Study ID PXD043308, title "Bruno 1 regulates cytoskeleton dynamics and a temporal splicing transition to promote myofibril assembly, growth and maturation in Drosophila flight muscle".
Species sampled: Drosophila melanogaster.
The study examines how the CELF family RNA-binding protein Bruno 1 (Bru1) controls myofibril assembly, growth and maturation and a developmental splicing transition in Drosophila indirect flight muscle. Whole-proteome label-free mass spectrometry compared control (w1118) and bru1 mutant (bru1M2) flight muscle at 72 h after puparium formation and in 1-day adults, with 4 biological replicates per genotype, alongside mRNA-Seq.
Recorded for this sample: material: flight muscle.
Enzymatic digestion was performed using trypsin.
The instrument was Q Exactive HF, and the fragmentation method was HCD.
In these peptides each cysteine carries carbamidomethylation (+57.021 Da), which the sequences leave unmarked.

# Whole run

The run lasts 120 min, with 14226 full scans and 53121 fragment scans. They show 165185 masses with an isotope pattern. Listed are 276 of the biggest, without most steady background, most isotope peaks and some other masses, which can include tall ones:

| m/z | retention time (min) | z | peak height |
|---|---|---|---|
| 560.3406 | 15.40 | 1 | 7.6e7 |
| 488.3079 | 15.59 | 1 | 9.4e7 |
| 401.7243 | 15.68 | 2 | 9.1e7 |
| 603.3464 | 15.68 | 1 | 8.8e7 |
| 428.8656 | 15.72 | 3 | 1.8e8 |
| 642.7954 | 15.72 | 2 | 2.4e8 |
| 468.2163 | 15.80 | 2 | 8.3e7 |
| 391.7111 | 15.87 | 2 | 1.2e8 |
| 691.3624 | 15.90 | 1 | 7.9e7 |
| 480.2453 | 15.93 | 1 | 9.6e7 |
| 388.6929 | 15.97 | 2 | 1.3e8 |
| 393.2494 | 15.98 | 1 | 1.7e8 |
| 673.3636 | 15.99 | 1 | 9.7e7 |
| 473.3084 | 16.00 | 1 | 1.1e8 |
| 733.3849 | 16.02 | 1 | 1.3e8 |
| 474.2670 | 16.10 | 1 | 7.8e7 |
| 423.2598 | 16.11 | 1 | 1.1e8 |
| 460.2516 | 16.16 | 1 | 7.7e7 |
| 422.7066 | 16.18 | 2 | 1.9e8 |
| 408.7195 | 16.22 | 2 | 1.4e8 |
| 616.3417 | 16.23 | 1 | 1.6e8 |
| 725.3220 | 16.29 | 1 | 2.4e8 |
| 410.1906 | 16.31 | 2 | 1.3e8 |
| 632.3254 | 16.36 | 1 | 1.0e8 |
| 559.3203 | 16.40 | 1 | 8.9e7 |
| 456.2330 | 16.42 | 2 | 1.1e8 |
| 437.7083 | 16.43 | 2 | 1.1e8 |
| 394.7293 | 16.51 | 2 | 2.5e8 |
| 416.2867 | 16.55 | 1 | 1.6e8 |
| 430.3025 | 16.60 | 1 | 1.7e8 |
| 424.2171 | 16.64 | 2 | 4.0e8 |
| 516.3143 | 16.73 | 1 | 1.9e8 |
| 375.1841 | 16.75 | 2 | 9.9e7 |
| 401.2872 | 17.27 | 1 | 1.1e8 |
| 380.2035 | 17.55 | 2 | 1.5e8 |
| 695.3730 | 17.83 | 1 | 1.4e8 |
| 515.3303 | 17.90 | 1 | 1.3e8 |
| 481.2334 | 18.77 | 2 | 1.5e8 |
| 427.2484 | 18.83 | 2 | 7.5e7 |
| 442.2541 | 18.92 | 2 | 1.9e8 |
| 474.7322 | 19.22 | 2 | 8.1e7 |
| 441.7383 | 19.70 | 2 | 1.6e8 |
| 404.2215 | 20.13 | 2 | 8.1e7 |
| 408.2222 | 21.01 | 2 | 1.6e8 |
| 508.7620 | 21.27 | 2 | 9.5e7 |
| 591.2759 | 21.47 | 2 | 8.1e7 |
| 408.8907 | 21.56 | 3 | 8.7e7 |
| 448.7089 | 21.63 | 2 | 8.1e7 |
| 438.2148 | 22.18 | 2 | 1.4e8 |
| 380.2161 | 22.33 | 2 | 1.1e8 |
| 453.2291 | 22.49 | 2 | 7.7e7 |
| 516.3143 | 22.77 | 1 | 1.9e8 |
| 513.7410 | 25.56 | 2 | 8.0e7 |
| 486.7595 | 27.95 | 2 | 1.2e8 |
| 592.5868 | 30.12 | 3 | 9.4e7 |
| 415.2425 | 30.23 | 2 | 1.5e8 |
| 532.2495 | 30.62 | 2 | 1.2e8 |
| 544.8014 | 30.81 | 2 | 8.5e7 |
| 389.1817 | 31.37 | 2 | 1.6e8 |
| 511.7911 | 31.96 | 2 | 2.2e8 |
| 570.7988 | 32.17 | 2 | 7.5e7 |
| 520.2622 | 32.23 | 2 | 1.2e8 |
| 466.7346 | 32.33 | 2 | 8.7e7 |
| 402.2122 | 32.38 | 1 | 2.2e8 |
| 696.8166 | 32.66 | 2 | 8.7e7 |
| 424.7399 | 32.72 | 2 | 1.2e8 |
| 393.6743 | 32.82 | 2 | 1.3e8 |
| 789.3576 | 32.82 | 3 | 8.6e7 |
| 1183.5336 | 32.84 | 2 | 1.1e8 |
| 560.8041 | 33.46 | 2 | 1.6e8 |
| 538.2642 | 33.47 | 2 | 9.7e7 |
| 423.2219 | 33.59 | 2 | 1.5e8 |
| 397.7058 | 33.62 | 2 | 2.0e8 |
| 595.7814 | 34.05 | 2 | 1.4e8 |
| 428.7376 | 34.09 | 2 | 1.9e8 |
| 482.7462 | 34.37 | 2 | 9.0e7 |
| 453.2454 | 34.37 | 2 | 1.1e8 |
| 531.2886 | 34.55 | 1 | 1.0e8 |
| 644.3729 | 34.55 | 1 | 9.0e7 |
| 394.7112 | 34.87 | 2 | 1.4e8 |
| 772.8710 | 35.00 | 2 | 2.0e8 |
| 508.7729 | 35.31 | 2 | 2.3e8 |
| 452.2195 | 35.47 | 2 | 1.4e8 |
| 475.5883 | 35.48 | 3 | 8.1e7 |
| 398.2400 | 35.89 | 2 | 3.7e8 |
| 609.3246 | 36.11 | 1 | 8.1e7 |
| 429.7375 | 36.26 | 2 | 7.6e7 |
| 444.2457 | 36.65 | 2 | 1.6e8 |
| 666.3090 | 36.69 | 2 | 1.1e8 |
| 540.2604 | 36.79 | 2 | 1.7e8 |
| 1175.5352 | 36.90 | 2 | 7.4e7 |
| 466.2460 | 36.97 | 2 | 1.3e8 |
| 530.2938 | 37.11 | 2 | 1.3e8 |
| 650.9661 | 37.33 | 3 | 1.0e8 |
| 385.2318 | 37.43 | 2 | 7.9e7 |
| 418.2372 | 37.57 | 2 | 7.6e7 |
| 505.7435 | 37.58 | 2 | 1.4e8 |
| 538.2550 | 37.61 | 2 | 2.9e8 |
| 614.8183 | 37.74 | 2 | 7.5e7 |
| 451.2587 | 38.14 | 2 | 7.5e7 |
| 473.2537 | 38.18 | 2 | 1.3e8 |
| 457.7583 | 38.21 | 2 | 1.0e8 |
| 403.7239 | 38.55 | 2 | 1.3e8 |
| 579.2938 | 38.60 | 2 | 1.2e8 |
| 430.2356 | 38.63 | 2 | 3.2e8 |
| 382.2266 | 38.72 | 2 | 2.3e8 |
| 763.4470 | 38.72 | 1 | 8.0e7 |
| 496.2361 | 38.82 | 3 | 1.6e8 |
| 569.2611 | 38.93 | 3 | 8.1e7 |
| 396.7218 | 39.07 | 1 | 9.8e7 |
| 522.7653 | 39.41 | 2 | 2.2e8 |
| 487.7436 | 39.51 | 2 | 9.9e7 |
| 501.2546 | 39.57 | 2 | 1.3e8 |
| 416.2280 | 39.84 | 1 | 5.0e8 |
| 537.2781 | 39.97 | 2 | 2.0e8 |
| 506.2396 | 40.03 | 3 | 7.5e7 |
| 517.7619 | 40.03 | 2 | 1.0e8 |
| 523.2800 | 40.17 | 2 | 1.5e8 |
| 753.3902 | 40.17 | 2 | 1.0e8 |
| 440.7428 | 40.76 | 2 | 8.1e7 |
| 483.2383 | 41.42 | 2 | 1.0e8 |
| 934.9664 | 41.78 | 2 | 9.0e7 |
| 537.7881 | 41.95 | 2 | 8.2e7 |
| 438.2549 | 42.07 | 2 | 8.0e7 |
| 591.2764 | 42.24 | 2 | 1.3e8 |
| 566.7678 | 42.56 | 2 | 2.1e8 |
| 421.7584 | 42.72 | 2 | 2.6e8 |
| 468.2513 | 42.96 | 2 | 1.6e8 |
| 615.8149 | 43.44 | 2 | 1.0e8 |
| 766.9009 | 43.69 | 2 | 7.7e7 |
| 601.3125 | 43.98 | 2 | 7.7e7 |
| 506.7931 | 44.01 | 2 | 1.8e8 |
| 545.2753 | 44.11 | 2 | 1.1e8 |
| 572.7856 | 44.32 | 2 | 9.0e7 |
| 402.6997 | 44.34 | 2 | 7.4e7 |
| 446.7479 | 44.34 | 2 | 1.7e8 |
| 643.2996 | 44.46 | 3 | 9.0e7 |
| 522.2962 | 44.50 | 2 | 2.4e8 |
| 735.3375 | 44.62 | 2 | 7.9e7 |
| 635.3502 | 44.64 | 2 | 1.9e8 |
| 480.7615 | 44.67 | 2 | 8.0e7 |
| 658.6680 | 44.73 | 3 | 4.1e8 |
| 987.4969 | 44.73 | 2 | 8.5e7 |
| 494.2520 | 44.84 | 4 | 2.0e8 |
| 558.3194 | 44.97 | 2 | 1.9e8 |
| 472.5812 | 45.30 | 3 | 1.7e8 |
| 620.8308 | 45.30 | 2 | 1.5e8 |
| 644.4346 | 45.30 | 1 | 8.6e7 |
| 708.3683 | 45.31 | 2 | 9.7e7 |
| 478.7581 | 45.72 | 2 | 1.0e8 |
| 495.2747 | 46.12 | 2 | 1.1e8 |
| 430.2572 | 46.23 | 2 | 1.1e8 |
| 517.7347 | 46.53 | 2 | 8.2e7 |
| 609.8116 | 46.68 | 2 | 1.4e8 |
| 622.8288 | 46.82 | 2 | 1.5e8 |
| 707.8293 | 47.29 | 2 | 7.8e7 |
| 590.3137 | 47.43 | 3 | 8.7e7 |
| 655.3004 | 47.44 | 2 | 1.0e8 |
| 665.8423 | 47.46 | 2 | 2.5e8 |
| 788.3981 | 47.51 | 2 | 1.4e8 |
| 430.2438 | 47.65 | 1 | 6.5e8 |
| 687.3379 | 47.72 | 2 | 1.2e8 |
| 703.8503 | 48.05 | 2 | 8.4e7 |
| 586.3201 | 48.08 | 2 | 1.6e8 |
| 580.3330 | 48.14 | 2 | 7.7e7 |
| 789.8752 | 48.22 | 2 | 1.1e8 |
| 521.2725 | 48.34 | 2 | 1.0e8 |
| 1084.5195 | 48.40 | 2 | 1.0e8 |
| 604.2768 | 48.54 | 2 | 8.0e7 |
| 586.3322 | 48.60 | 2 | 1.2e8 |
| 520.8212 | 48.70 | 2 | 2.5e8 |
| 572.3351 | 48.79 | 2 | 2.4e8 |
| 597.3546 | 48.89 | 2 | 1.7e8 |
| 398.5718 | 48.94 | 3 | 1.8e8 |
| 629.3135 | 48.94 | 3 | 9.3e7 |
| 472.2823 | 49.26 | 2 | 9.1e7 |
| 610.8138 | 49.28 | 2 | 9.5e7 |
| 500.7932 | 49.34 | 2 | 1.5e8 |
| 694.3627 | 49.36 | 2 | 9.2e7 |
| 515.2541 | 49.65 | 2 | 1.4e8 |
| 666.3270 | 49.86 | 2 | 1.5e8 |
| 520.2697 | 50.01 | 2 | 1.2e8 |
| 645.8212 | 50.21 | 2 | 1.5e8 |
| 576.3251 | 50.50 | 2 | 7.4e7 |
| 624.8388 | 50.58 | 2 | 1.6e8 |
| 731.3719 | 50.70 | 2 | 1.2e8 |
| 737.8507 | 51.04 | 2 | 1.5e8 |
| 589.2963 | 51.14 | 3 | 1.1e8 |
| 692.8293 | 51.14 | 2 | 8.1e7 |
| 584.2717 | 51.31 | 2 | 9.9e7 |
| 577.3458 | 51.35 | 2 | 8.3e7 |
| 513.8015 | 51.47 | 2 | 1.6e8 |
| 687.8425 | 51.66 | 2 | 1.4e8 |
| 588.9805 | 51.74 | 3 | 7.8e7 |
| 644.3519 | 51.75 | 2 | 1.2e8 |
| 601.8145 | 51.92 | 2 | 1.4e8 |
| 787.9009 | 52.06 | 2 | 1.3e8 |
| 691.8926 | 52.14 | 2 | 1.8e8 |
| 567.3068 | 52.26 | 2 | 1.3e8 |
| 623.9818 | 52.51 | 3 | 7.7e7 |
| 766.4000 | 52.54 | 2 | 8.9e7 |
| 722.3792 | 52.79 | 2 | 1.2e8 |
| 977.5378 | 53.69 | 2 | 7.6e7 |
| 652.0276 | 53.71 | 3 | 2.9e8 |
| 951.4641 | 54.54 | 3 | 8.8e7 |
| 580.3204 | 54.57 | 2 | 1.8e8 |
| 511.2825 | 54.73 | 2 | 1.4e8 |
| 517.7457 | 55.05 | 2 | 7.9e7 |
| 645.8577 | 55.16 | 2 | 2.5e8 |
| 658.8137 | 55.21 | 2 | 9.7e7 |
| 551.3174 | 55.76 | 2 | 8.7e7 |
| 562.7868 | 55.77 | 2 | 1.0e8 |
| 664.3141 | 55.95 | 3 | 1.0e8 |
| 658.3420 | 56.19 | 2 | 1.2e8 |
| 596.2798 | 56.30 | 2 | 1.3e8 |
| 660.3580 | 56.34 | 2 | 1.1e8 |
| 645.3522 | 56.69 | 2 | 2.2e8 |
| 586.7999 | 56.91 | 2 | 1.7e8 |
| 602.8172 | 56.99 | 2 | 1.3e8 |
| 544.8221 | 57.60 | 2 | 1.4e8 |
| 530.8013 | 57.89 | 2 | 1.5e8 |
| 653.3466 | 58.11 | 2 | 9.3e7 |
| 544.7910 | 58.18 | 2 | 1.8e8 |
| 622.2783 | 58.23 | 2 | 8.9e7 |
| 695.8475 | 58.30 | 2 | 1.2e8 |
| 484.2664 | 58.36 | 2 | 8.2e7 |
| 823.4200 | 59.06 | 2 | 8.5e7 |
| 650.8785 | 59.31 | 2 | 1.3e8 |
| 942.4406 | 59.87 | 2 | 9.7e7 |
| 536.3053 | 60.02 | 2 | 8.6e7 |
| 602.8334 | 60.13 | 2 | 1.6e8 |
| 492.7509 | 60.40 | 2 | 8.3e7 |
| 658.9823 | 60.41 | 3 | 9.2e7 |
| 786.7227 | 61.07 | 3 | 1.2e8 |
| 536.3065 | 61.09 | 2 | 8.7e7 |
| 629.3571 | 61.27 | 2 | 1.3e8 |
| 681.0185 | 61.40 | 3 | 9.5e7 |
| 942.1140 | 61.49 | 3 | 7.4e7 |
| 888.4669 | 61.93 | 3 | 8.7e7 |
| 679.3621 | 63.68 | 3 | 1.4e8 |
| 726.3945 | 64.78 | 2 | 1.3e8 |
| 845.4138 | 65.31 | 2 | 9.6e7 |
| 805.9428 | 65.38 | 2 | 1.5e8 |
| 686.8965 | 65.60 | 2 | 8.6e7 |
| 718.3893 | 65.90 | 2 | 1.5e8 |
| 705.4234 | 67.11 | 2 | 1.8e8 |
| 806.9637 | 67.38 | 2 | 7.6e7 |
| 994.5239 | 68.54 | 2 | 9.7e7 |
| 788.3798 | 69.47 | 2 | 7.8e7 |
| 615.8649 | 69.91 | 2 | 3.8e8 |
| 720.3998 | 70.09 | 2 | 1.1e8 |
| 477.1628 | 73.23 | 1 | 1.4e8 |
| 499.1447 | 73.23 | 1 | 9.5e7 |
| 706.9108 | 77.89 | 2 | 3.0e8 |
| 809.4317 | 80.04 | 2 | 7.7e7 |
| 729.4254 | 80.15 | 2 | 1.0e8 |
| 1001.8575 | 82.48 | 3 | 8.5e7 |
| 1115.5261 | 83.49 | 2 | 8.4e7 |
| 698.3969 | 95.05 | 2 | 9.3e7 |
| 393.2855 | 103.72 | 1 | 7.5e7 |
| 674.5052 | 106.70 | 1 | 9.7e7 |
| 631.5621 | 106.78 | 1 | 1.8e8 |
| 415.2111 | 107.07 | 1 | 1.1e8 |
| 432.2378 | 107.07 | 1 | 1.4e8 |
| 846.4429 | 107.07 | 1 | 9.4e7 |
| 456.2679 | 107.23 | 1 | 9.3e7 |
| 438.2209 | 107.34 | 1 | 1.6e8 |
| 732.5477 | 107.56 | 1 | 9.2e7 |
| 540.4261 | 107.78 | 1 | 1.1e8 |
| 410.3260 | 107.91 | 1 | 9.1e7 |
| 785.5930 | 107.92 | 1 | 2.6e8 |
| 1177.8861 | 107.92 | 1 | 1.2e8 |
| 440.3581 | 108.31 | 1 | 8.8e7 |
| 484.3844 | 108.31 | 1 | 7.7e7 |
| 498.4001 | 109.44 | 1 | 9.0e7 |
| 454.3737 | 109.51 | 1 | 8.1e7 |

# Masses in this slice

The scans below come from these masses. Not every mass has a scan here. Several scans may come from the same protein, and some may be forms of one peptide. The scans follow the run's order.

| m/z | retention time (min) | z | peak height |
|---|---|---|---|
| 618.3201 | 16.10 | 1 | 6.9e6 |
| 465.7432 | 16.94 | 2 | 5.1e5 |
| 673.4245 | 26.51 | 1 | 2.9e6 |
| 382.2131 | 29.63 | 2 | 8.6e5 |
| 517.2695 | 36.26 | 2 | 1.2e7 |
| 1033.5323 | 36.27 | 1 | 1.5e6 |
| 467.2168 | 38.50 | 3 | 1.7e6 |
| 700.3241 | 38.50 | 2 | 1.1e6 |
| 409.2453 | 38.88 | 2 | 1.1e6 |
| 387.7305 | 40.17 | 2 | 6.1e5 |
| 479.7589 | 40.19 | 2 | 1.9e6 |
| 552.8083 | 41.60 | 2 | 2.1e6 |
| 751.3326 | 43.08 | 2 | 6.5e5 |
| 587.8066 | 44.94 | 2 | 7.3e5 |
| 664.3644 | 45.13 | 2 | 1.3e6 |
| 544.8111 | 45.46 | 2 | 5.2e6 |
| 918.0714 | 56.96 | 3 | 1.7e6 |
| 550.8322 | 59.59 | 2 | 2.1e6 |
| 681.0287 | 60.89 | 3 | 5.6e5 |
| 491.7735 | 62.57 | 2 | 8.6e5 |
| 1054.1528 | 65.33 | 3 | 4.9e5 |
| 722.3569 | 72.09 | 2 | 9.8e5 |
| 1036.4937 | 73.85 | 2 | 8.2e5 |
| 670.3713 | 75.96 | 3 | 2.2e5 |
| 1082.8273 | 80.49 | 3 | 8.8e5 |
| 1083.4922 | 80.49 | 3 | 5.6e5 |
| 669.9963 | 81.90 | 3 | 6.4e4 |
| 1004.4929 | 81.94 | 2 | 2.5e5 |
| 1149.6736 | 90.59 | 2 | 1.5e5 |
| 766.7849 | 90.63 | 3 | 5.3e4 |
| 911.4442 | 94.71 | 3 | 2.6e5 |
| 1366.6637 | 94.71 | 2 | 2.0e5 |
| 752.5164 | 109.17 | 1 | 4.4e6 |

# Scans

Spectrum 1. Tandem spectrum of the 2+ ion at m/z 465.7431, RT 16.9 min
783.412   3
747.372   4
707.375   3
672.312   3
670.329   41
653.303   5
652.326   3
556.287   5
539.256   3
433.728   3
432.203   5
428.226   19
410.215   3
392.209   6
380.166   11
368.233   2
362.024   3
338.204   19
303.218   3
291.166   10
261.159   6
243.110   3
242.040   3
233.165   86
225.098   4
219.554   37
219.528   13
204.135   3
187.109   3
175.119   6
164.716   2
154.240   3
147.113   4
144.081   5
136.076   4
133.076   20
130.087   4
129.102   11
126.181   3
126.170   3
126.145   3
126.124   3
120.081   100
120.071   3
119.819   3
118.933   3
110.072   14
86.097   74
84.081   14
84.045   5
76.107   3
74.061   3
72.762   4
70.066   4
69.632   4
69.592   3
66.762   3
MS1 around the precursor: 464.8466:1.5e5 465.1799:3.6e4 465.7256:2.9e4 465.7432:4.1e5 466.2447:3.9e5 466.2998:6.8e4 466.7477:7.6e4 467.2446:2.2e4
Proposed peptides:
* FINQHSGK, very strong, 99%
From: Isoleucine--tRNA ligase, cytoplasmic (IleRS, Q8MSW0)
Ion assignments: 147.113 (y1 +K) | 204.135 (y2 +G) | 291.166 (y3 +S) | 428.226 (y4 +H) | 556.287 (y5 +Q) | 670.329 (y6 +N) | 783.412 (y7 +I) | 392.209 (y7 2+) | 261.159 (b2 +FI) | 129.102 (y1-H2O) | 130.087 (y1-NH3) | 187.109 (y2-NH3) | 410.215 (y4-H2O) | 539.256 (y5-NH3) | 652.326 (y6-H2O) | 653.303 (y6-NH3) | 233.165 (a2) | 225.098 (int(HS)) | 243.110 (int(NQ)) | 380.166 (int(NQH)) | 84.045 (imm(Q-NH3)) | 84.081 (imm(K-NH3)) | 86.097 (imm(L/I)) | 110.072 (imm(H)) | 120.081 (imm(F))

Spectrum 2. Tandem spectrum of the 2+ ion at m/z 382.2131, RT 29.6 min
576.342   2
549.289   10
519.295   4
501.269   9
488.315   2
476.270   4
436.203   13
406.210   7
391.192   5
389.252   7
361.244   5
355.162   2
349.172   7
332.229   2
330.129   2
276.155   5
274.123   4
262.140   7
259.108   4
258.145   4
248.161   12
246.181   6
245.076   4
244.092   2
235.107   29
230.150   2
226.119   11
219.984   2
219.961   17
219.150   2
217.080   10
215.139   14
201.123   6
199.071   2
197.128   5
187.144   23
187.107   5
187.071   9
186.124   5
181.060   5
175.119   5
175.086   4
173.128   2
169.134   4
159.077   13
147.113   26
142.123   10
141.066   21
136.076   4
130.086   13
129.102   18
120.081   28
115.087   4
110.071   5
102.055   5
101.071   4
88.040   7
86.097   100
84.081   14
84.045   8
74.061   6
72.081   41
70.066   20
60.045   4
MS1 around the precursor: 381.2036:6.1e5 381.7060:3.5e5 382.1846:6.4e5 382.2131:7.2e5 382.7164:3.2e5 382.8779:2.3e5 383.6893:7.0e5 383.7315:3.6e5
Proposed peptides:
* LTLSSDK, very strong, 99%
From: Isoleucine--tRNA ligase, cytoplasmic (IleRS, Q8MSW0)
Ion assignments: 147.113 (y1 +K) | 262.140 (y2 +D) | 349.172 (y3 +S) | 436.203 (y4 +S) | 549.289 (y5 +L) | 215.139 (b2 +LT) | 129.102 (y1-H2O) | 130.086 (y1-NH3) | 197.128 (b2-H2O) | 187.144 (a2) | 60.045 (imm(S)) | 74.061 (imm(T)) | 84.081 (imm(K-NH3)) | 86.097 (imm(L/I)) | 88.040 (imm(D))

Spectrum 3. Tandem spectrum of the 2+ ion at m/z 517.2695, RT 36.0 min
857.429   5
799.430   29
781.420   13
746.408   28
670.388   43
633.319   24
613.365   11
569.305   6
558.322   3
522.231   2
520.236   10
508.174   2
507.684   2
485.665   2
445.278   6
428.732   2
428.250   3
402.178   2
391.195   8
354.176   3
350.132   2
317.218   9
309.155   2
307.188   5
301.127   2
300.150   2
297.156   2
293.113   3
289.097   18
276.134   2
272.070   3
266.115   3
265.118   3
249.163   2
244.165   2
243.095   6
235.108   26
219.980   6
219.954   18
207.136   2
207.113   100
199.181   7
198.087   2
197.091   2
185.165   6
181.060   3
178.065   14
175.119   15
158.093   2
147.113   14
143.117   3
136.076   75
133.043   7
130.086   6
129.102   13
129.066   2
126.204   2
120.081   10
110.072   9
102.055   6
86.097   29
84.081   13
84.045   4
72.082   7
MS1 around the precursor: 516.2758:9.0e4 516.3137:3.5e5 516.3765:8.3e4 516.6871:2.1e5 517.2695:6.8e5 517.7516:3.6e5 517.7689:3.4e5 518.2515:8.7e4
Proposed peptides:
* AYEGPAQGIK, very strong, 99%
From: GEO07753p1 (Dmel\CG11151, Q9VY92)
Ion assignments: 147.113 (y1 +K) | 317.218 (y3 +GI) | 445.278 (y4 +Q) | 613.365 (y6 +PA) | 307.188 (y6 2+) | 670.388 (y7 +G) | 799.430 (y8 +E) | 235.108 (b2 +AY) | 129.102 (y1-H2O) | 130.086 (y1-NH3) | 428.250 (y4-NH3) | 781.420 (y8-H2O) | 207.113 (a2) | 265.118 (int(YE-CO)) | 293.113 (int(YE)) | 297.156 (int(PAQ)) | 350.132 (int(YEG)) | 354.176 (int(GPAQ)) | 84.045 (imm(E-H2O)) | 84.081 (imm(K-NH3)) | 86.097 (imm(L/I)) | 102.055 (imm(E)) | 136.076 (imm(Y))

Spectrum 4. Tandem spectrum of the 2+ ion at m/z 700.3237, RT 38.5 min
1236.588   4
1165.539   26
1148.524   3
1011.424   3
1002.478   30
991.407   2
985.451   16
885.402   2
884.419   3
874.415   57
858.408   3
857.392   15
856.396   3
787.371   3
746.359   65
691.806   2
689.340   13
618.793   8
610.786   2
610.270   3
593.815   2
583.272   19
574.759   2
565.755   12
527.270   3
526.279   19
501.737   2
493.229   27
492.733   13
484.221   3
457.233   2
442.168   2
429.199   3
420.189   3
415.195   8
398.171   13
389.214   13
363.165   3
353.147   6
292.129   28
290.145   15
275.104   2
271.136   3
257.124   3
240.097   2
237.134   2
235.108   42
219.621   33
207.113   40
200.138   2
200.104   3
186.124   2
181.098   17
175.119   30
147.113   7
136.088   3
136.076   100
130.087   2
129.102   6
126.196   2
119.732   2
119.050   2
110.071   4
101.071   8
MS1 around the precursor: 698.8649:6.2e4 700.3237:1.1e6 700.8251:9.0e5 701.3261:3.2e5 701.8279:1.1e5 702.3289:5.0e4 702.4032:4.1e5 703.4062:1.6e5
Proposed peptides:
* YAYQQGYHVDR, very strong, 99%
From: Isoleucine--tRNA ligase, cytoplasmic (IleRS, Q8MSW0)
Ion assignments: 175.119 (y1 +R) | 290.145 (y2 +D) | 389.214 (y3 +V) | 526.279 (y4 +H) | 689.340 (y5 +Y) | 746.359 (y6 +G) | 874.415 (y7 +Q) | 1002.478 (y8 +Q) | 501.737 (y8 2+) | 1165.539 (y9 +Y) | 583.272 (y9 2+) | 1236.588 (y10 +A) | 618.793 (y10 2+) | 235.108 (b2 +YA) | 398.171 (b3 +Y) | 1011.424 (b8) | 856.396 (y7-H2O) | 857.392 (y7-NH3) | 429.199 (y7-NH3 2+) | 985.451 (y8-NH3) | 492.733 (y8-H2O 2+) | 493.229 (y8-NH3 2+) | 1148.524 (y9-NH3) | 574.759 (y9-NH3 2+) | 610.270 (y10-NH3 2+) | 207.113 (a2) | 691.806 (precursor-NH3 2+) | 237.134 (int(HV)) | 257.124 (int(QQ)) | 292.129 (int(YQ)) | 363.165 (int(AYQ)) | 420.189 (int(YQQ)) | 101.071 (imm(Q)) | 110.071 (imm(H)) | 136.076 (imm(Y))

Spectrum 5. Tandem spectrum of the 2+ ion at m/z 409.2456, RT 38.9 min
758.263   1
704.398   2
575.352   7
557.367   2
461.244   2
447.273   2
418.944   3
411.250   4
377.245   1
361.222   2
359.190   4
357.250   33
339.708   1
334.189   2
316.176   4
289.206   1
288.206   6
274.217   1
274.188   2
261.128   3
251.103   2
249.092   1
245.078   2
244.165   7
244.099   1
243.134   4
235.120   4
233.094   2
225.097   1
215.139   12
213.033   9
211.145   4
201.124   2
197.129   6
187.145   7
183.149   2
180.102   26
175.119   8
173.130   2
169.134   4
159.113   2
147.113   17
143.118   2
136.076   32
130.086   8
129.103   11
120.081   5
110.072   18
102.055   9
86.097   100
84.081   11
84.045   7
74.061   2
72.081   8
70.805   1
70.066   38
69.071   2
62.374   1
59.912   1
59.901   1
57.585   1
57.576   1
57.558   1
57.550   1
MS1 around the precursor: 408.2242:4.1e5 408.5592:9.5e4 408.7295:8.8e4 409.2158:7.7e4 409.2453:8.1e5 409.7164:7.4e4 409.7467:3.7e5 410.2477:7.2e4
Proposed peptides:
* IM(+15.99)TVPLK, weak, 45%
* TIVM(+15.99)IPK, very weak, 5%
More than one sequence is compatible with the scan.
From: LD08826p (Dmel\CG12935, Q7JW07), if the peptide is right
Ion assignments (best match): 147.113 (y1 +K) | 357.250 (y3 +PL) | 557.367 (y5 +TV) | 704.398 (y6 +M(+15.99)) | 261.128 (b2 +IM(+15.99)) | 461.244 (b4 +TV) | 129.103 (y1-H2O) | 130.086 (y1-NH3) | 197.129 (b2-CH4SO) | 377.245 (precursor-CH4SO 2+) | 173.130 (int(TV-CO)) | 183.149 (int(PL-CO)) | 201.124 (int(TV)) | 211.145 (int(PL)) | 249.092 (int(M(+15.99)T)) | 70.066 (imm(P)) | 72.081 (imm(V)) | 74.061 (imm(T)) | 84.081 (imm(K-NH3)) | 86.097 (imm(L/I))

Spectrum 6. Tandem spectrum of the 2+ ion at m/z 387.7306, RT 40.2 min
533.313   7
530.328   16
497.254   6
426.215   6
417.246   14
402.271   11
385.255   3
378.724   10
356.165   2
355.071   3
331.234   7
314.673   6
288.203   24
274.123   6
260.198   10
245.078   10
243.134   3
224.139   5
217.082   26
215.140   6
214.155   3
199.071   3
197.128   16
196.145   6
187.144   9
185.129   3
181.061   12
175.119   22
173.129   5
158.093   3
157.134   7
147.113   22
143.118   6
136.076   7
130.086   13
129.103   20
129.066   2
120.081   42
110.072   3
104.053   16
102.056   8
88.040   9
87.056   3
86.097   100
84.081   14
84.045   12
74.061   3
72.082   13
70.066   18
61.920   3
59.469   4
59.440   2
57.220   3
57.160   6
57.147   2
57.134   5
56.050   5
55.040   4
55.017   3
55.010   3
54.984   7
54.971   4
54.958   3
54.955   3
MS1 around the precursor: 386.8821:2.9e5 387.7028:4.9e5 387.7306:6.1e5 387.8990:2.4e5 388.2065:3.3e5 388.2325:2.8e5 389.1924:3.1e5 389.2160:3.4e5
Proposed peptides:
* QIMAALK, very strong, 99%
From: Isoleucine--tRNA ligase, cytoplasmic (IleRS, Q8MSW0)
Ion assignments: 147.113 (y1 +K) | 260.198 (y2 +L) | 331.234 (y3 +A) | 402.271 (y4 +A) | 533.313 (y5 +M) | 129.103 (y1-H2O) | 130.086 (y1-NH3) | 224.139 (b2-H2O) | 356.165 (b3-NH3) | 426.215 (b4-H2O) | 497.254 (b5-H2O) | 214.155 (a2) | 378.724 (precursor-H2O 2+) | 274.123 (int(MAA)) | 84.045 (imm(Q-NH3)) | 84.081 (imm(K-NH3)) | 86.097 (imm(L/I)) | 104.053 (imm(M))

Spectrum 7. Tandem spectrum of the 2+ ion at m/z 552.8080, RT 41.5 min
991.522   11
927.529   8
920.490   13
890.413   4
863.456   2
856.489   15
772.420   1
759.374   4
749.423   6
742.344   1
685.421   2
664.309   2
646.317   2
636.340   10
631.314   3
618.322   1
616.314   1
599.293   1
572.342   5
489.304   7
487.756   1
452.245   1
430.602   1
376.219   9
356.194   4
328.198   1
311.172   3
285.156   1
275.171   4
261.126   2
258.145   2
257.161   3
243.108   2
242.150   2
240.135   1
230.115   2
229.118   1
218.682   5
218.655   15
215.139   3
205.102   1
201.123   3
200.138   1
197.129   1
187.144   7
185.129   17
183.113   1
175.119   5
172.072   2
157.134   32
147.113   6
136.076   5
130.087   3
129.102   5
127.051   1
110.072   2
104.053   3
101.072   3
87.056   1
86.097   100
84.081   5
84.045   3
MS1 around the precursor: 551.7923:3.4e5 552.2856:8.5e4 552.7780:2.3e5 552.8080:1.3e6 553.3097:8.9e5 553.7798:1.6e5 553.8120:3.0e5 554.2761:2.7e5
Proposed peptides:
* IAGNIM(+15.99)LTQK, very strong, 99%
From: GEO07753p1 (Dmel\CG11151, Q9VY92)
Ion assignments: 147.113 (y1 +K) | 275.171 (y2 +Q) | 376.219 (y3 +T) | 489.304 (y4 +L) | 636.340 (y5 +M(+15.99)) | 749.423 (y6 +I) | 863.456 (y7 +N) | 920.490 (y8 +G) | 991.522 (y9 +A) | 185.129 (b2 +IA) | 242.150 (b3 +G) | 356.194 (b4 +N) | 616.314 (b6 +IM(+15.99)) | 129.102 (y1-H2O) | 130.087 (y1-NH3) | 257.161 (y2-H2O) | 258.145 (y2-NH3) | 572.342 (y5-CH4SO) | 618.322 (y5-H2O) | 685.421 (y6-CH4SO) | 856.489 (y8-CH4SO) | 927.529 (y9-CH4SO) | 487.756 (y9-NH3 2+) | 452.245 (b5-NH3) | 599.293 (b6-NH3) | 157.134 (a2) | 328.198 (a4) | 172.072 (int(GN)) | 187.144 (int(LT-CO)) | 197.129 (int(LT-H2O)) | 215.139 (int(LT)) | 230.115 (int(TQ)) | 243.108 (int(AGN)) | 261.126 (int(IM(+15.99))) | 285.156 (int(GNI)) | 84.045 (imm(Q-NH3)) | 84.081 (imm(K-NH3)) | 86.097 (imm(L/I)) | 87.056 (imm(N)) | 101.072 (imm(Q)) | 104.053 (imm(M))

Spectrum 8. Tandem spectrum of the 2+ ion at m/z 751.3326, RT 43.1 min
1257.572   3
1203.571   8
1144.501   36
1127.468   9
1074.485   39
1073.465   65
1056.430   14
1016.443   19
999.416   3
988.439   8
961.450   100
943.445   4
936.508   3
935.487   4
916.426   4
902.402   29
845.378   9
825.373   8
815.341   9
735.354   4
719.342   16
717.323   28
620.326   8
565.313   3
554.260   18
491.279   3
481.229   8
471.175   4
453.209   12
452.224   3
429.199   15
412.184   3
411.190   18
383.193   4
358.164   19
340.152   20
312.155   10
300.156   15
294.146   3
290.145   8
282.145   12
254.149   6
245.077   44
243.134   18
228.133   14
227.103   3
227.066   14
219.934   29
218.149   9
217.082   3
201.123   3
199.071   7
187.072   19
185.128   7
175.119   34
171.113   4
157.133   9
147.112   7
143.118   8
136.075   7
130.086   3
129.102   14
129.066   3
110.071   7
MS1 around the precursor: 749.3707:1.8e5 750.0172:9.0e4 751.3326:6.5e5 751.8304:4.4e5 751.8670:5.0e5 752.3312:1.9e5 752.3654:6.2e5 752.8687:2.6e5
Proposed peptides:
* EDLAGNGQYTYDR, very strong, 99%
From: Isoleucine--tRNA ligase, cytoplasmic (IleRS, Q8MSW0)
Ion assignments: 175.119 (y1 +R) | 290.145 (y2 +D) | 453.209 (y3 +Y) | 554.260 (y4 +T) | 717.323 (y5 +Y) | 845.378 (y6 +Q) | 902.402 (y7 +G) | 1016.443 (y8 +N) | 1073.465 (y9 +G) | 1144.501 (y10 +A) | 245.077 (b2 +ED) | 358.164 (b3 +L) | 429.199 (b4 +A) | 999.416 (y8-NH3) | 1056.430 (y9-NH3) | 1127.468 (y10-NH3) | 227.066 (b2-H2O) | 340.152 (b3-H2O) | 411.190 (b4-H2O) | 217.082 (a2) | 129.066 (int(AG)) | 157.133 (int(LA-CO)) | 185.128 (int(LA)) | 136.075 (imm(Y))
Looks chimeric with: EGLELPEDESEKK/2 at m/z 751.86, with 147.112 (y1) | 187.072 (b2) | 300.156 (b3) | 491.279 (y4) | 620.326 (y5) | 735.354 (y6) | 961.450 (y8) | 1203.571 (y10)

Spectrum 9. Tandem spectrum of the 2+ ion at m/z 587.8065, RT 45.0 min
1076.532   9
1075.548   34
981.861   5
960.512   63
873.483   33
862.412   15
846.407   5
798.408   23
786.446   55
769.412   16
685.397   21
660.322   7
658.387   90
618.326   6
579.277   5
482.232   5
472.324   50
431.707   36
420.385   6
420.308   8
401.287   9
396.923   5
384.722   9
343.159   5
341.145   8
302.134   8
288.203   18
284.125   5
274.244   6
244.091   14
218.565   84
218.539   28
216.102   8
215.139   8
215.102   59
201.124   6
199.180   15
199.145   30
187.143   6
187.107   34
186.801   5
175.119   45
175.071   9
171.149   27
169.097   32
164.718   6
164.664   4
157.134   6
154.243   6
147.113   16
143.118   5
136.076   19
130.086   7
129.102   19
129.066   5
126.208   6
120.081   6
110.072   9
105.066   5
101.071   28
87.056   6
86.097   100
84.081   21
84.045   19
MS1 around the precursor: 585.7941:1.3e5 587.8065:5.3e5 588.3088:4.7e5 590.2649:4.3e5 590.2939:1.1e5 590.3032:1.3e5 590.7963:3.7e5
Proposed peptides:
* VDSSQADALIR, very strong, 99%
From: Serrate RNA effector molecule homolog (Ars2, Q9V9K7)
Ion assignments: 175.119 (y1 +R) | 288.203 (y2 +I) | 401.287 (y3 +L) | 472.324 (y4 +A) | 658.387 (y6 +AD) | 786.446 (y7 +Q) | 873.483 (y8 +S) | 960.512 (y9 +S) | 215.102 (b2 +VD) | 302.134 (b3 +S) | 769.412 (y7-NH3) | 384.722 (y7-H2O 2+) | 284.125 (b3-H2O) | 187.107 (a2) | 175.071 (int(SS)) | 84.045 (imm(Q-NH3)) | 86.097 (imm(L/I)) | 101.071 (imm(Q))

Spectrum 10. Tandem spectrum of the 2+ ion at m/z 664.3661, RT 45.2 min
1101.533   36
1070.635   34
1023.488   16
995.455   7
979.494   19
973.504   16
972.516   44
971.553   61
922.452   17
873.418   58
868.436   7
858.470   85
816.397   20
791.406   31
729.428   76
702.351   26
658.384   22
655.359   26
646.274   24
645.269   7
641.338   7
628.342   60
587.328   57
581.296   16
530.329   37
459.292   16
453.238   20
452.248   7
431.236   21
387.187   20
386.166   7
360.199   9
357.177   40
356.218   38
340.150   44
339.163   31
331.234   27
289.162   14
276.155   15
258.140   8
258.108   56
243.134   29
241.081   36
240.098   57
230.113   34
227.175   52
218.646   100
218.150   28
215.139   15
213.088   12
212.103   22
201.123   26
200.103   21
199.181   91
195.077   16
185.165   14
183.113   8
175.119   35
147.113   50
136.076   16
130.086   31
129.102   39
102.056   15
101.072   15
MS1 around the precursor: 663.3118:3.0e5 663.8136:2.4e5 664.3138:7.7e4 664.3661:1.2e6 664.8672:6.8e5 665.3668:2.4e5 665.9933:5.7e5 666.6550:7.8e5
Proposed peptides:
* QEVLEAQAQLAK, very strong, 99%
From: Isoleucine--tRNA ligase, cytoplasmic (IleRS, Q8MSW0)
Ion assignments: 147.113 (y1 +K) | 218.150 (y2 +A) | 331.234 (y3 +L) | 459.292 (y4 +Q) | 530.329 (y5 +A) | 658.384 (y6 +Q) | 729.428 (y7 +A) | 858.470 (y8 +E) | 971.553 (y9 +L) | 258.108 (b2 +QE) | 357.177 (b3 +V) | 129.102 (y1-H2O) | 130.086 (y1-NH3) | 201.123 (y2-NH3) | 240.098 (b2-H2O) | 241.081 (b2-NH3) | 339.163 (b3-H2O) | 340.150 (b3-NH3) | 452.248 (b4-H2O) | 453.238 (b4-NH3) | 581.296 (b5-H2O) | 101.072 (a1) | 230.113 (a2) | 655.359 (precursor-H2O 2+) | 200.103 (int(AQ)) | 215.139 (int(LE-CO)) | 243.134 (int(LE)) | 102.056 (imm(E))

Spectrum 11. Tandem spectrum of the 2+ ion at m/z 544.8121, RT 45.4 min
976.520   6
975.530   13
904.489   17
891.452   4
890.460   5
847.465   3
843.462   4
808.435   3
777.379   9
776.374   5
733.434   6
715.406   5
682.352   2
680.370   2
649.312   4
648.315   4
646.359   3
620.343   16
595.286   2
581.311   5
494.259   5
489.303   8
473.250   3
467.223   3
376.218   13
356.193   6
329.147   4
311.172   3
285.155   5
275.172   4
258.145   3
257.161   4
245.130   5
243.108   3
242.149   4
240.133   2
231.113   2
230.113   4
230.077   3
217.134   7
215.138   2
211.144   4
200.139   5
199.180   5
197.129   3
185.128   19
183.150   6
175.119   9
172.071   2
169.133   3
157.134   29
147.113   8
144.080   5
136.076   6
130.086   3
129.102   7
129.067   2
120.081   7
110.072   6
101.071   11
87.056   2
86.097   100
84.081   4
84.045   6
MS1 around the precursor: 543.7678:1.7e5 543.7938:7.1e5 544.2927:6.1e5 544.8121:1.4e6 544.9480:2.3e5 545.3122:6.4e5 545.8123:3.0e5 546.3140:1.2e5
Relative to scan 7, this peptide measures about 15.99 Da lighter. Recurring here: that scan's b2, b3, b4, y1, y2, y3 and y4. Shifted by that mass: that scan's y5 to 620.343, y6 to 733.434, y7 to 847.465, y8 to 904.489, y9 to 975.530.
Proposed peptides:
* IAGNIMLTQK, very strong, 99%
From: GEO07753p1 (Dmel\CG11151, Q9VY92)
Ion assignments: 147.113 (y1 +K) | 275.172 (y2 +Q) | 376.218 (y3 +T) | 489.303 (y4 +L) | 620.343 (y5 +M) | 733.434 (y6 +I) | 847.465 (y7 +N) | 904.489 (y8 +G) | 975.530 (y9 +A) | 185.128 (b2 +IA) | 242.149 (b3 +G) | 356.193 (b4 +N) | 129.102 (y1-H2O) | 130.086 (y1-NH3) | 257.161 (y2-H2O) | 258.145 (y2-NH3) | 157.134 (a2) | 129.067 (int(AG)) | 172.071 (int(GN)) | 197.129 (int(LT-H2O)) | 215.138 (int(LT)) | 230.113 (int(TQ)) | 243.108 (int(AGN)) | 245.130 (int(IM)) | 285.155 (int(GNI)) | 84.045 (imm(Q-NH3)) | 84.081 (imm(K-NH3)) | 86.097 (imm(L/I)) | 87.056 (imm(N)) | 101.071 (imm(Q))

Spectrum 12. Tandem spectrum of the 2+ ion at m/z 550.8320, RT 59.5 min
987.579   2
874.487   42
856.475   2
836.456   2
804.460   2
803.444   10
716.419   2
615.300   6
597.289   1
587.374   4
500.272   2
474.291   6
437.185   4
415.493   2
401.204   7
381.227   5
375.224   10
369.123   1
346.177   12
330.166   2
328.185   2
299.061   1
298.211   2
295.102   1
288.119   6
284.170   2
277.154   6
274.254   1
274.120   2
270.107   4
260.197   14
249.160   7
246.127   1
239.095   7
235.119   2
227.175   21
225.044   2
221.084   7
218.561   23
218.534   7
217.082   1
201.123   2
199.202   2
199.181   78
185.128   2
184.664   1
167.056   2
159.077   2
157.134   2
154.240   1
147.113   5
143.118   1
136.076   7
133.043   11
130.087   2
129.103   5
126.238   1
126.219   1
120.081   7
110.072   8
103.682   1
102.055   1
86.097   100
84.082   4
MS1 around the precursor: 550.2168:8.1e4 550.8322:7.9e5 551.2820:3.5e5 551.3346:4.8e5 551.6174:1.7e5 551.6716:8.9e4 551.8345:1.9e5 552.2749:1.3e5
Proposed peptides:
* LIASELVDLK, very strong, 99%
From: Isoleucine--tRNA ligase, cytoplasmic (IleRS, Q8MSW0)
Ion assignments: 147.113 (y1 +K) | 260.197 (y2 +L) | 375.224 (y3 +D) | 474.291 (y4 +V) | 587.374 (y5 +L) | 716.419 (y6 +E) | 803.444 (y7 +S) | 874.487 (y8 +A) | 987.579 (y9 +I) | 227.175 (b2 +LI) | 298.211 (b3 +A) | 129.103 (y1-H2O) | 130.087 (y1-NH3) | 856.475 (y8-H2O) | 199.181 (a2) | 157.134 (int(IA-CO)) | 159.077 (int(AS)) | 185.128 (int(IA)) | 217.082 (int(SE)) | 270.107 (int(ASE-H2O)) | 288.119 (int(ASE)) | 328.185 (int(LVD)) | 330.166 (int(SEL)) | 401.204 (int(IASE)) | 84.082 (imm(K-NH3)) | 86.097 (imm(L/I)) | 102.055 (imm(E))

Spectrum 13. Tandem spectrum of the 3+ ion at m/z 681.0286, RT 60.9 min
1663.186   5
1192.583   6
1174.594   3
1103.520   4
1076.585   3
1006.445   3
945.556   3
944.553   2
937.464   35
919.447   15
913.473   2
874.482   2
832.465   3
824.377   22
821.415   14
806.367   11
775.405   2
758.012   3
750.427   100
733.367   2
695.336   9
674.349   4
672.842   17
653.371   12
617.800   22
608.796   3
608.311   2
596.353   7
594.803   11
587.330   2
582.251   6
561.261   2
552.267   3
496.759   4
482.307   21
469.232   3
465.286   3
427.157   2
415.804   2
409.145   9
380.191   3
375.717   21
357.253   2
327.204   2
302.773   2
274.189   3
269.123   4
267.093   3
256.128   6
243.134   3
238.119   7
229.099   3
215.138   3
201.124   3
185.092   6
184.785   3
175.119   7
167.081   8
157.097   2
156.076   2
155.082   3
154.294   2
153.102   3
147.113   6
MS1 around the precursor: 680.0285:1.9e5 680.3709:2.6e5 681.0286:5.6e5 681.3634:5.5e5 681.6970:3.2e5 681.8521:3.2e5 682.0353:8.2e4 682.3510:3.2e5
Proposed peptides:
* ESIDHIEIPSAVPGNPPLR, very strong, 99%
From: Isoleucine--tRNA ligase, cytoplasmic (IleRS, Q8MSW0)
Ion assignments: 175.119 (y1 +R) | 482.307 (y4 +PPL) | 596.353 (y5 +N) | 653.371 (y6 +G) | 750.427 (y7 +P) | 375.717 (y7 2+) | 582.251 (b5) | 695.336 (b6 +I) | 824.377 (b7 +E) | 937.464 (b8 +I) | 469.232 (b8 2+) | 1192.583 (b11 +PSA) | 465.286 (y4-NH3) | 832.465 (y8-NH3) | 806.367 (b7-H2O) | 919.447 (b8-H2O) | 552.267 (b10-H2O 2+) | 155.082 (int(PG)) | 157.097 (int(PS-CO)) | 167.081 (int(PS-H2O)) | 185.092 (int(PS)) | 201.124 (int(SI)) | 215.138 (int(IE-CO)) | 238.119 (int(PSA-H2O)) | 243.134 (int(IE)) | 256.128 (int(PSA)) | 269.123 (int(PGN)) | 380.191 (int(HIE))

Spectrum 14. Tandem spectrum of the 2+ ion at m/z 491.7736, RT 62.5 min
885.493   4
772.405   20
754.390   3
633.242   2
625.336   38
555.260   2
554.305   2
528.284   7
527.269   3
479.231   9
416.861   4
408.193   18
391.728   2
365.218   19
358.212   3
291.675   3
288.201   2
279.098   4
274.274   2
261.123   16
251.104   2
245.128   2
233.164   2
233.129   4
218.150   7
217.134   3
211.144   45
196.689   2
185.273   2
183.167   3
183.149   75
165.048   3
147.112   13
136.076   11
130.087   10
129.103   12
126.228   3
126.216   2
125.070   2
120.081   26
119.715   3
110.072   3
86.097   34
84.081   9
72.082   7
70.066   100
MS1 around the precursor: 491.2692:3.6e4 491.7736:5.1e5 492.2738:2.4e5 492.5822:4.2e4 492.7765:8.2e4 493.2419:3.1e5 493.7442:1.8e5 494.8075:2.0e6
Proposed peptides:
* PLFPYFAK, very strong, 99%
From: Isoleucine--tRNA ligase, cytoplasmic (IleRS, Q8MSW0)
Ion assignments: 147.112 (y1 +K) | 218.150 (y2 +A) | 365.218 (y3 +F) | 528.284 (y4 +Y) | 625.336 (y5 +P) | 772.405 (y6 +F) | 885.493 (y7 +L) | 211.144 (b2 +PL) | 358.212 (b3 +F) | 129.103 (y1-H2O) | 130.087 (y1-NH3) | 183.149 (a2) | 217.134 (int(FP-CO)) | 233.129 (int(PY-CO)) | 245.128 (int(FP)) | 261.123 (int(PY)) | 408.193 (int(FPY)) | 479.231 (int(PYFA)) | 555.260 (int(FPYF)) | 70.066 (imm(P)) | 84.081 (imm(K-NH3)) | 86.097 (imm(L/I)) | 120.081 (imm(F)) | 136.076 (imm(Y))

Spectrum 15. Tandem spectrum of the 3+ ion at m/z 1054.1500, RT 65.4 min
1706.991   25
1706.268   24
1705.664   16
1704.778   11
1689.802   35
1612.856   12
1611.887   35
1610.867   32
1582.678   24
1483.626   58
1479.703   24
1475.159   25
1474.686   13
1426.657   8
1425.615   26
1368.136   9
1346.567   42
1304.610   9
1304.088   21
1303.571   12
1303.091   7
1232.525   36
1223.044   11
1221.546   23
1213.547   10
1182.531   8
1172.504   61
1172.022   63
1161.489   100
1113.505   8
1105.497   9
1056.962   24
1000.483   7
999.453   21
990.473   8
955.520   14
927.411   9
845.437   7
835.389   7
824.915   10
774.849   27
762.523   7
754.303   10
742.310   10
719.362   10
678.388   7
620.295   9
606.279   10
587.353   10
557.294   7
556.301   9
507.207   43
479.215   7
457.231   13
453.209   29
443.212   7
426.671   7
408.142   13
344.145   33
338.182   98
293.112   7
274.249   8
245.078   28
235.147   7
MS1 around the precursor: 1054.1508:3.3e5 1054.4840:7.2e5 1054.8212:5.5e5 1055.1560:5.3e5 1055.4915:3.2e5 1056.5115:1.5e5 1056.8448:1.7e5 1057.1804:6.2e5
Proposed peptides:
* VLVDEYVTEDSGTGIVHNAPYFGEDDYR, very strong, 99%
From: Isoleucine--tRNA ligase, cytoplasmic (IleRS, Q8MSW0)
Ion assignments: 338.182 (y2 +YR) | 453.209 (y3 +D) | 754.303 (y6 +GED) | 1161.489 (y9 +PYF) | 1232.525 (y10 +A) | 1346.567 (y11 +N) | 1483.626 (y12 +H) | 742.310 (y12 2+) | 1582.678 (y13 +V) | 999.453 (y18 2+) | 1056.962 (y19 2+ +D) | 1172.022 (y21 2+ +TE) | 1221.546 (y22 2+ +V) | 1303.091 (y23 2+ +Y) | 556.301 (b5) | 719.362 (b6 +Y) | 1000.483 (b19 2+) | 245.078 (int(DE)) | 293.112 (int(EY)) | 344.145 (int(VDE)) | 408.142 (int(DEY)) | 457.231 (int(LVDE)) | 507.207 (int(VDEY))

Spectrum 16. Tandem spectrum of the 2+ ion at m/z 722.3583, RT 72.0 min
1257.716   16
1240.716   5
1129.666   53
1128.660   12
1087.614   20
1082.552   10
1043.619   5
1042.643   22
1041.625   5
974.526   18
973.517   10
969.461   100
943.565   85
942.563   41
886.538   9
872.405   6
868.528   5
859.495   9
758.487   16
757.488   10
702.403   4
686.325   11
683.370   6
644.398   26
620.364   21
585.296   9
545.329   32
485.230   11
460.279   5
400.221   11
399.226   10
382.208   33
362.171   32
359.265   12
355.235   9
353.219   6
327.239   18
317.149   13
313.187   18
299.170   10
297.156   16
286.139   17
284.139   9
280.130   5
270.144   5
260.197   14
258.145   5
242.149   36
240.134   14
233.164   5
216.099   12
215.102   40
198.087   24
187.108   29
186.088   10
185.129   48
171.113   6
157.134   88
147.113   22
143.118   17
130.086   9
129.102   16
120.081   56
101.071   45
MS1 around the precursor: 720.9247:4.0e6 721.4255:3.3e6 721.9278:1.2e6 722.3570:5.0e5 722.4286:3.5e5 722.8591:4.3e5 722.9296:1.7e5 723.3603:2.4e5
Proposed peptides:
* DVFLPWYNAYR, very strong, 99%
From: Isoleucine--tRNA ligase, cytoplasmic (IleRS, Q8MSW0)
Ion assignments: 686.325 (y5) | 872.405 (y6 +W) | 969.461 (y7 +P) | 485.230 (y7 2+) | 215.102 (b2 +DV) | 362.171 (b3 +F) | 187.108 (a2) | 120.081 (imm(F))

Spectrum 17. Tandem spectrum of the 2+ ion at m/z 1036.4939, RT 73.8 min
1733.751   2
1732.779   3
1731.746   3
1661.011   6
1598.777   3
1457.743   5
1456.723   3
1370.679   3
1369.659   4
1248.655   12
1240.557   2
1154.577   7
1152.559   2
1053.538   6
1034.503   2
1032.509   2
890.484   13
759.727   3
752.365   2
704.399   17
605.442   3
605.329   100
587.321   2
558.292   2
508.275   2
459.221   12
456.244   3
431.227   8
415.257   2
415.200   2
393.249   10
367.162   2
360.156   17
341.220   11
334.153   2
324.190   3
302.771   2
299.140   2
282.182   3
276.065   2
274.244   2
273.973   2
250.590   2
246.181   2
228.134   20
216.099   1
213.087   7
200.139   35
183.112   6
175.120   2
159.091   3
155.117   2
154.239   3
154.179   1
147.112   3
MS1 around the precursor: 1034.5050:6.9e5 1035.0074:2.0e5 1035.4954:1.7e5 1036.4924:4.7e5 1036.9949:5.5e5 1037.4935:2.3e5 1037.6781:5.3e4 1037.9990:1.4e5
Proposed peptides:
* NLLDCSSQTYWVPDFVK, very strong, 99%
From: Isoleucine--tRNA ligase, cytoplasmic (IleRS, Q8MSW0)
Ion assignments: 147.112 (y1 +K) | 246.181 (y2 +V) | 393.249 (y3 +F) | 508.275 (y4 +D) | 605.329 (y5 +P) | 704.399 (y6 +V) | 890.484 (y7 +W) | 1053.538 (y8 +Y) | 1154.577 (y9 +T) | 1369.659 (y11 +SQ) | 1456.723 (y12 +S) | 1731.746 (y14 +DC) | 228.134 (b2 +NL) | 341.220 (b3 +L) | 456.244 (b4 +D) | 587.321 (y5-H2O) | 324.190 (b3-NH3) | 200.139 (a2) | 213.087 (int(PD)) | 216.099 (int(SQ)) | 276.065 (int(DC)) | 360.156 (int(PDF)) | 459.221 (int(VPDF)) | 159.091 (imm(W))

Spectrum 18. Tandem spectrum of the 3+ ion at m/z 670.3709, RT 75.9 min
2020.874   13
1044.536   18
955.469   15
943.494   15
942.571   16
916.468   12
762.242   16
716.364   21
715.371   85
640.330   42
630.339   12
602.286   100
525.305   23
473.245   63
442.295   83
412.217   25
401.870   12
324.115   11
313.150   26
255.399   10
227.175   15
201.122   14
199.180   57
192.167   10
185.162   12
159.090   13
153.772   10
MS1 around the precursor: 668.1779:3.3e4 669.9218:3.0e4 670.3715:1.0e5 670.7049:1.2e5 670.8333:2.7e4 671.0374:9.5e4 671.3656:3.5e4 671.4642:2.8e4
Proposed peptides:
* ILPSQVLDVTDIIENSPR, strong, 90%
From: ubiquitinyl hydrolase 1 (CYLD, Q8SYF0)
Ion assignments: 473.245 (y4) | 602.286 (y5 +E) | 715.371 (y6 +I) | 943.494 (y8 +DI) | 1044.536 (y9 +T) | 227.175 (b2 +IL) | 199.180 (a2) | 201.122 (int(VT)) | 313.150 (int(PSQ)) | 412.217 (int(PSQV)) | 525.305 (int(PSQVL)) | 640.330 (int(PSQVLD))

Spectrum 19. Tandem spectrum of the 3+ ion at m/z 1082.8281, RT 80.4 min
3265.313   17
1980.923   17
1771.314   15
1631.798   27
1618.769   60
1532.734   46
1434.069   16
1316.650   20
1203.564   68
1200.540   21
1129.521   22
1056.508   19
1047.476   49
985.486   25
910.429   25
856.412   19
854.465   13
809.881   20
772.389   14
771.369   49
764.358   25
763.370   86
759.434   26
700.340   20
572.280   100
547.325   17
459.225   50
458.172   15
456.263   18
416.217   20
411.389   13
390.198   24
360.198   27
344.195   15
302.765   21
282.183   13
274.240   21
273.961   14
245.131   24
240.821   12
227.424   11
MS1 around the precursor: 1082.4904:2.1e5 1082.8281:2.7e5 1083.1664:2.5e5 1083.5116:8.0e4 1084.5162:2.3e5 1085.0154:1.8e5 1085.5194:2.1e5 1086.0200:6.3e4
Proposed peptides:
* IAPVFDCWFESGSMPFAQQHFPFENEK via the M+1 peak, strong, 90%
From: Isoleucine--tRNA ligase, cytoplasmic (IleRS, Q8MSW0)
Ion assignments: 390.198 (y3 +NEK) | 763.370 (y6 +PFE) | 910.429 (y7 +F) | 1047.476 (y8 +H) | 1618.769 (y13) | 809.881 (y13 2+) | 1980.923 (y17) | 282.183 (b3 +IAP) | 344.195 (int(PVF)) | 459.225 (int(PVFD)) | 572.280 (int(PFAQQ))

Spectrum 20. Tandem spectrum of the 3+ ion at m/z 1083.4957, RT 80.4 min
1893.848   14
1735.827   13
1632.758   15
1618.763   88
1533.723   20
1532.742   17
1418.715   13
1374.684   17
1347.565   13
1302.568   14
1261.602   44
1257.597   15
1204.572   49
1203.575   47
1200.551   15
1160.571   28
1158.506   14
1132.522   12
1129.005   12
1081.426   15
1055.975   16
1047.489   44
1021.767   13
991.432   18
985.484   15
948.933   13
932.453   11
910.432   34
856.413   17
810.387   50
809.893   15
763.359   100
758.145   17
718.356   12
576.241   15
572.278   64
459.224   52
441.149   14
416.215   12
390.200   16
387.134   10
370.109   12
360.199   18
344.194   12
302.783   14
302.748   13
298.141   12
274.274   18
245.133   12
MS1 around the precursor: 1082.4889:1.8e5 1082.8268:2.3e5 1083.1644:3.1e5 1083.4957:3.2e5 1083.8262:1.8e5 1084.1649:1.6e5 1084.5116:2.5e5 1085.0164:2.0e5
Proposed peptides:
* IAPVFDCWFESGSMPFAQQHFPFENEK via the M+3 peak, strong, 90%
From: Isoleucine--tRNA ligase, cytoplasmic (IleRS, Q8MSW0)
Ion assignments: 390.200 (y3 +NEK) | 763.359 (y6 +PFE) | 910.432 (y7 +F) | 1047.489 (y8 +H) | 1618.763 (y13) | 809.893 (y13 2+) | 1893.848 (y16 +GSM) | 1129.005 (y19 2+ +FES) | 1158.506 (y9-NH3) | 344.194 (int(PVF)) | 459.224 (int(PVFD))

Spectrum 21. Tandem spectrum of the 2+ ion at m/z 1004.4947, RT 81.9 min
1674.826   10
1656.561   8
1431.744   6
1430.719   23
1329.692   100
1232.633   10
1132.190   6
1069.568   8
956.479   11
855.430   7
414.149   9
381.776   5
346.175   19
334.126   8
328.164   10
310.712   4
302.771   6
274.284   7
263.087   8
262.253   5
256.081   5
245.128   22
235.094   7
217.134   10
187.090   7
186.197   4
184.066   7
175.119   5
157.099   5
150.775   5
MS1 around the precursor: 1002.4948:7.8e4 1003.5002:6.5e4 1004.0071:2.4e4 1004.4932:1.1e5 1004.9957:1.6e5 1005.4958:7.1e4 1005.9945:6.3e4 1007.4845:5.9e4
Proposed peptides:
* MMAPFTPYLTEYIFQR, very strong, 99%
From: Isoleucine--tRNA ligase, cytoplasmic (IleRS, Q8MSW0)
Ion assignments: 175.119 (y1 +R) | 855.430 (y6) | 956.479 (y7 +T) | 1069.568 (y8 +L) | 1232.633 (y9 +Y) | 1329.692 (y10 +P) | 1430.719 (y11 +T) | 1674.826 (y13 +PF) | 263.087 (b2 +MM) | 334.126 (b3 +A) | 235.094 (a2) | 217.134 (int(PF-CO)) | 245.128 (int(PF)) | 328.164 (int(PFT-H2O)) | 346.175 (int(PFT))

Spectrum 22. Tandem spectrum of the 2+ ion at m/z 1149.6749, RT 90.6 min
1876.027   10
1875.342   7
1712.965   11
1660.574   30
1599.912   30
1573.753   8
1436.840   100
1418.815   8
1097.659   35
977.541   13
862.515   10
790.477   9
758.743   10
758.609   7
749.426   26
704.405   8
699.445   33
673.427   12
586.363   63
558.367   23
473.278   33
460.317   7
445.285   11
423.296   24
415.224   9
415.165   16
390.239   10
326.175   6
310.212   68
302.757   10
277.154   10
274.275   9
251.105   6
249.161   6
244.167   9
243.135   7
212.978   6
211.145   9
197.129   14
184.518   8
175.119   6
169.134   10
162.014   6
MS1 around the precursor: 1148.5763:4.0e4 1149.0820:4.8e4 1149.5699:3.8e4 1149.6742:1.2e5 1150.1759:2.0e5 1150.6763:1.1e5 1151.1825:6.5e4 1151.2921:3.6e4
Proposed peptides:
* LPVLYLYPELPLDVNVLLSK, strong, 90%
From: 2-(3-amino-3-carboxypropyl)histidine synthase subunit 2 (Dph2, Q9VFE9)
Ion assignments: 460.317 (y4) | 673.427 (y6 +NV) | 1097.659 (y10) | 1436.840 (y13 +PEL) | 1599.912 (y14 +Y) | 1712.965 (y15 +L) | 1876.027 (y16 +Y) | 211.145 (b2 +LP) | 310.212 (b3 +V) | 423.296 (b4 +L) | 586.363 (b5 +Y) | 699.445 (b6 +L) | 862.515 (b7 +Y) | 1418.815 (y13-H2O) | 558.367 (a5) | 169.134 (int(PV-CO)) | 197.129 (int(PV)) | 243.135 (int(EL)) | 249.161 (int(LY-CO)) | 277.154 (int(LY)) | 326.175 (int(PLD)) | 390.239 (int(LYL)) | 473.278 (int(PVLY)) | 749.426 (int(PVLYLY))

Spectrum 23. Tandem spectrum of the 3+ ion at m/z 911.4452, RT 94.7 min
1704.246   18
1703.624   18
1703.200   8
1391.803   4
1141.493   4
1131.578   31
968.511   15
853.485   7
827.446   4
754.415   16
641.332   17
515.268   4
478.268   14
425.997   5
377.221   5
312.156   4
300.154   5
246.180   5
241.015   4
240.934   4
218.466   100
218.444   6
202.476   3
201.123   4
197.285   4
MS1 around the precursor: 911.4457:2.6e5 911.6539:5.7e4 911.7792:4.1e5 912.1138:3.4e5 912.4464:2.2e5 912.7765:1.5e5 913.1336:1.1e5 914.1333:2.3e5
Proposed peptides:
* GELGADQCIQSLDTLYDVLYTMVK, strong, 90%
From: Isoleucine--tRNA ligase, cytoplasmic (IleRS, Q8MSW0)
Ion assignments: 246.180 (y2 +VK) | 377.221 (y3 +M) | 478.268 (y4 +T) | 641.332 (y5 +Y) | 754.415 (y6 +L) | 853.485 (y7 +V) | 968.511 (y8 +D) | 1131.578 (y9 +Y) | 300.154 (b3 +GEL) | 1141.493 (b11-H2O)

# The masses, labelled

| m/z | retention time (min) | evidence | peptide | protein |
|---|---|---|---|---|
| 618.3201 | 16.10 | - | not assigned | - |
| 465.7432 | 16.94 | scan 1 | FINQHSGK | IleRS |
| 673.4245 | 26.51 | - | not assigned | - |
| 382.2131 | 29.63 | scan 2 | LTLSSDK | IleRS |
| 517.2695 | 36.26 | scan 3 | AYEGPAQGIK | GEO07753p1 (Q9VY92) |
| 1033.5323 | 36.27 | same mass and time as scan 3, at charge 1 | AYEGPAQGIK | GEO07753p1 (Q9VY92) |
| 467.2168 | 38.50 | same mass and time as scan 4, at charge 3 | YAYQQGYHVDR | IleRS |
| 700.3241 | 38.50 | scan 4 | YAYQQGYHVDR | IleRS |
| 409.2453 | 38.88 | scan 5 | IM(+15.99)TVPLK (only a guess) | LD08826p (Q7JW07), if the peptide is right |
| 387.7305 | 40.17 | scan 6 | QIMAALK | IleRS |
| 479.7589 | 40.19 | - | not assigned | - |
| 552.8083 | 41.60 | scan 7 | IAGNIM(+15.99)LTQK | GEO07753p1 (Q9VY92) |
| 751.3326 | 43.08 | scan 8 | EDLAGNGQYTYDR | IleRS |
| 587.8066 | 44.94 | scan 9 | VDSSQADALIR | Ars2 |
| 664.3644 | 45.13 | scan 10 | QEVLEAQAQLAK | IleRS |
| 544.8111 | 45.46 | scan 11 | IAGNIMLTQK | GEO07753p1 (Q9VY92) |
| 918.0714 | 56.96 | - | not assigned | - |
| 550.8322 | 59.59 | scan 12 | LIASELVDLK | IleRS |
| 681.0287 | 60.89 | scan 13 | ESIDHIEIPSAVPGNPPLR | IleRS |
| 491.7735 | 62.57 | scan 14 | PLFPYFAK | IleRS |
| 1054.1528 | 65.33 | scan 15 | VLVDEYVTEDSGTGIVHNAPYFGEDDYR | IleRS |
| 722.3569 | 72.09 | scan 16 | DVFLPWYNAYR | IleRS |
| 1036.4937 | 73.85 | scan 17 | NLLDCSSQTYWVPDFVK | IleRS |
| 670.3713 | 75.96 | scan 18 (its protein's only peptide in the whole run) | ILPSQVLDVTDIIENSPR | CYLD (rests on one peptide) |
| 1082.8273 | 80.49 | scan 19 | IAPVFDCWFESGSMPFAQQHFPFENEK via the M+1 peak | IleRS |
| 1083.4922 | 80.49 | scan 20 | IAPVFDCWFESGSMPFAQQHFPFENEK via the M+3 peak | IleRS |
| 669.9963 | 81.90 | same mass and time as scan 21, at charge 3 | MMAPFTPYLTEYIFQR | IleRS |
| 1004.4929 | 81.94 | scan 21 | MMAPFTPYLTEYIFQR | IleRS |
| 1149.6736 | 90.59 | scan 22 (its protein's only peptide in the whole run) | LPVLYLYPELPLDVNVLLSK | Dph2 (rests on one peptide) |
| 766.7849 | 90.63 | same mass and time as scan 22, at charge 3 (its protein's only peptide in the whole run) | LPVLYLYPELPLDVNVLLSK | Dph2 (rests on one peptide) |
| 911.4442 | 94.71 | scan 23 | GELGADQCIQSLDTLYDVLYTMVK | IleRS |
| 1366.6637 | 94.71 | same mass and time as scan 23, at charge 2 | GELGADQCIQSLDTLYDVLYTMVK | IleRS |
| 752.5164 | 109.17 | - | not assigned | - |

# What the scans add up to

- Scans 1, 2, 4, 6, 8, 10, 12, 13, 14, 15, 16, 17, 19, 20, 21 and 23: 15 peptides of Isoleucine--tRNA ligase, cytoplasmic (IleRS, Q8MSW0). These scans cover residues 79-89, 299-306, 316-343, 385-391, 434-450, 510-528, 530-556, 661-671, 683-695, 760-799, 893-899, 1035-1046, 1076-1085 and 1209-1216 of its 1229 residues.
- Scans 3, 7 and 11: 2 peptides of GEO07753p1 (Dmel\CG11151, Q9VY92). These scans cover residues 53-62 and 95-104 of its 115 residues.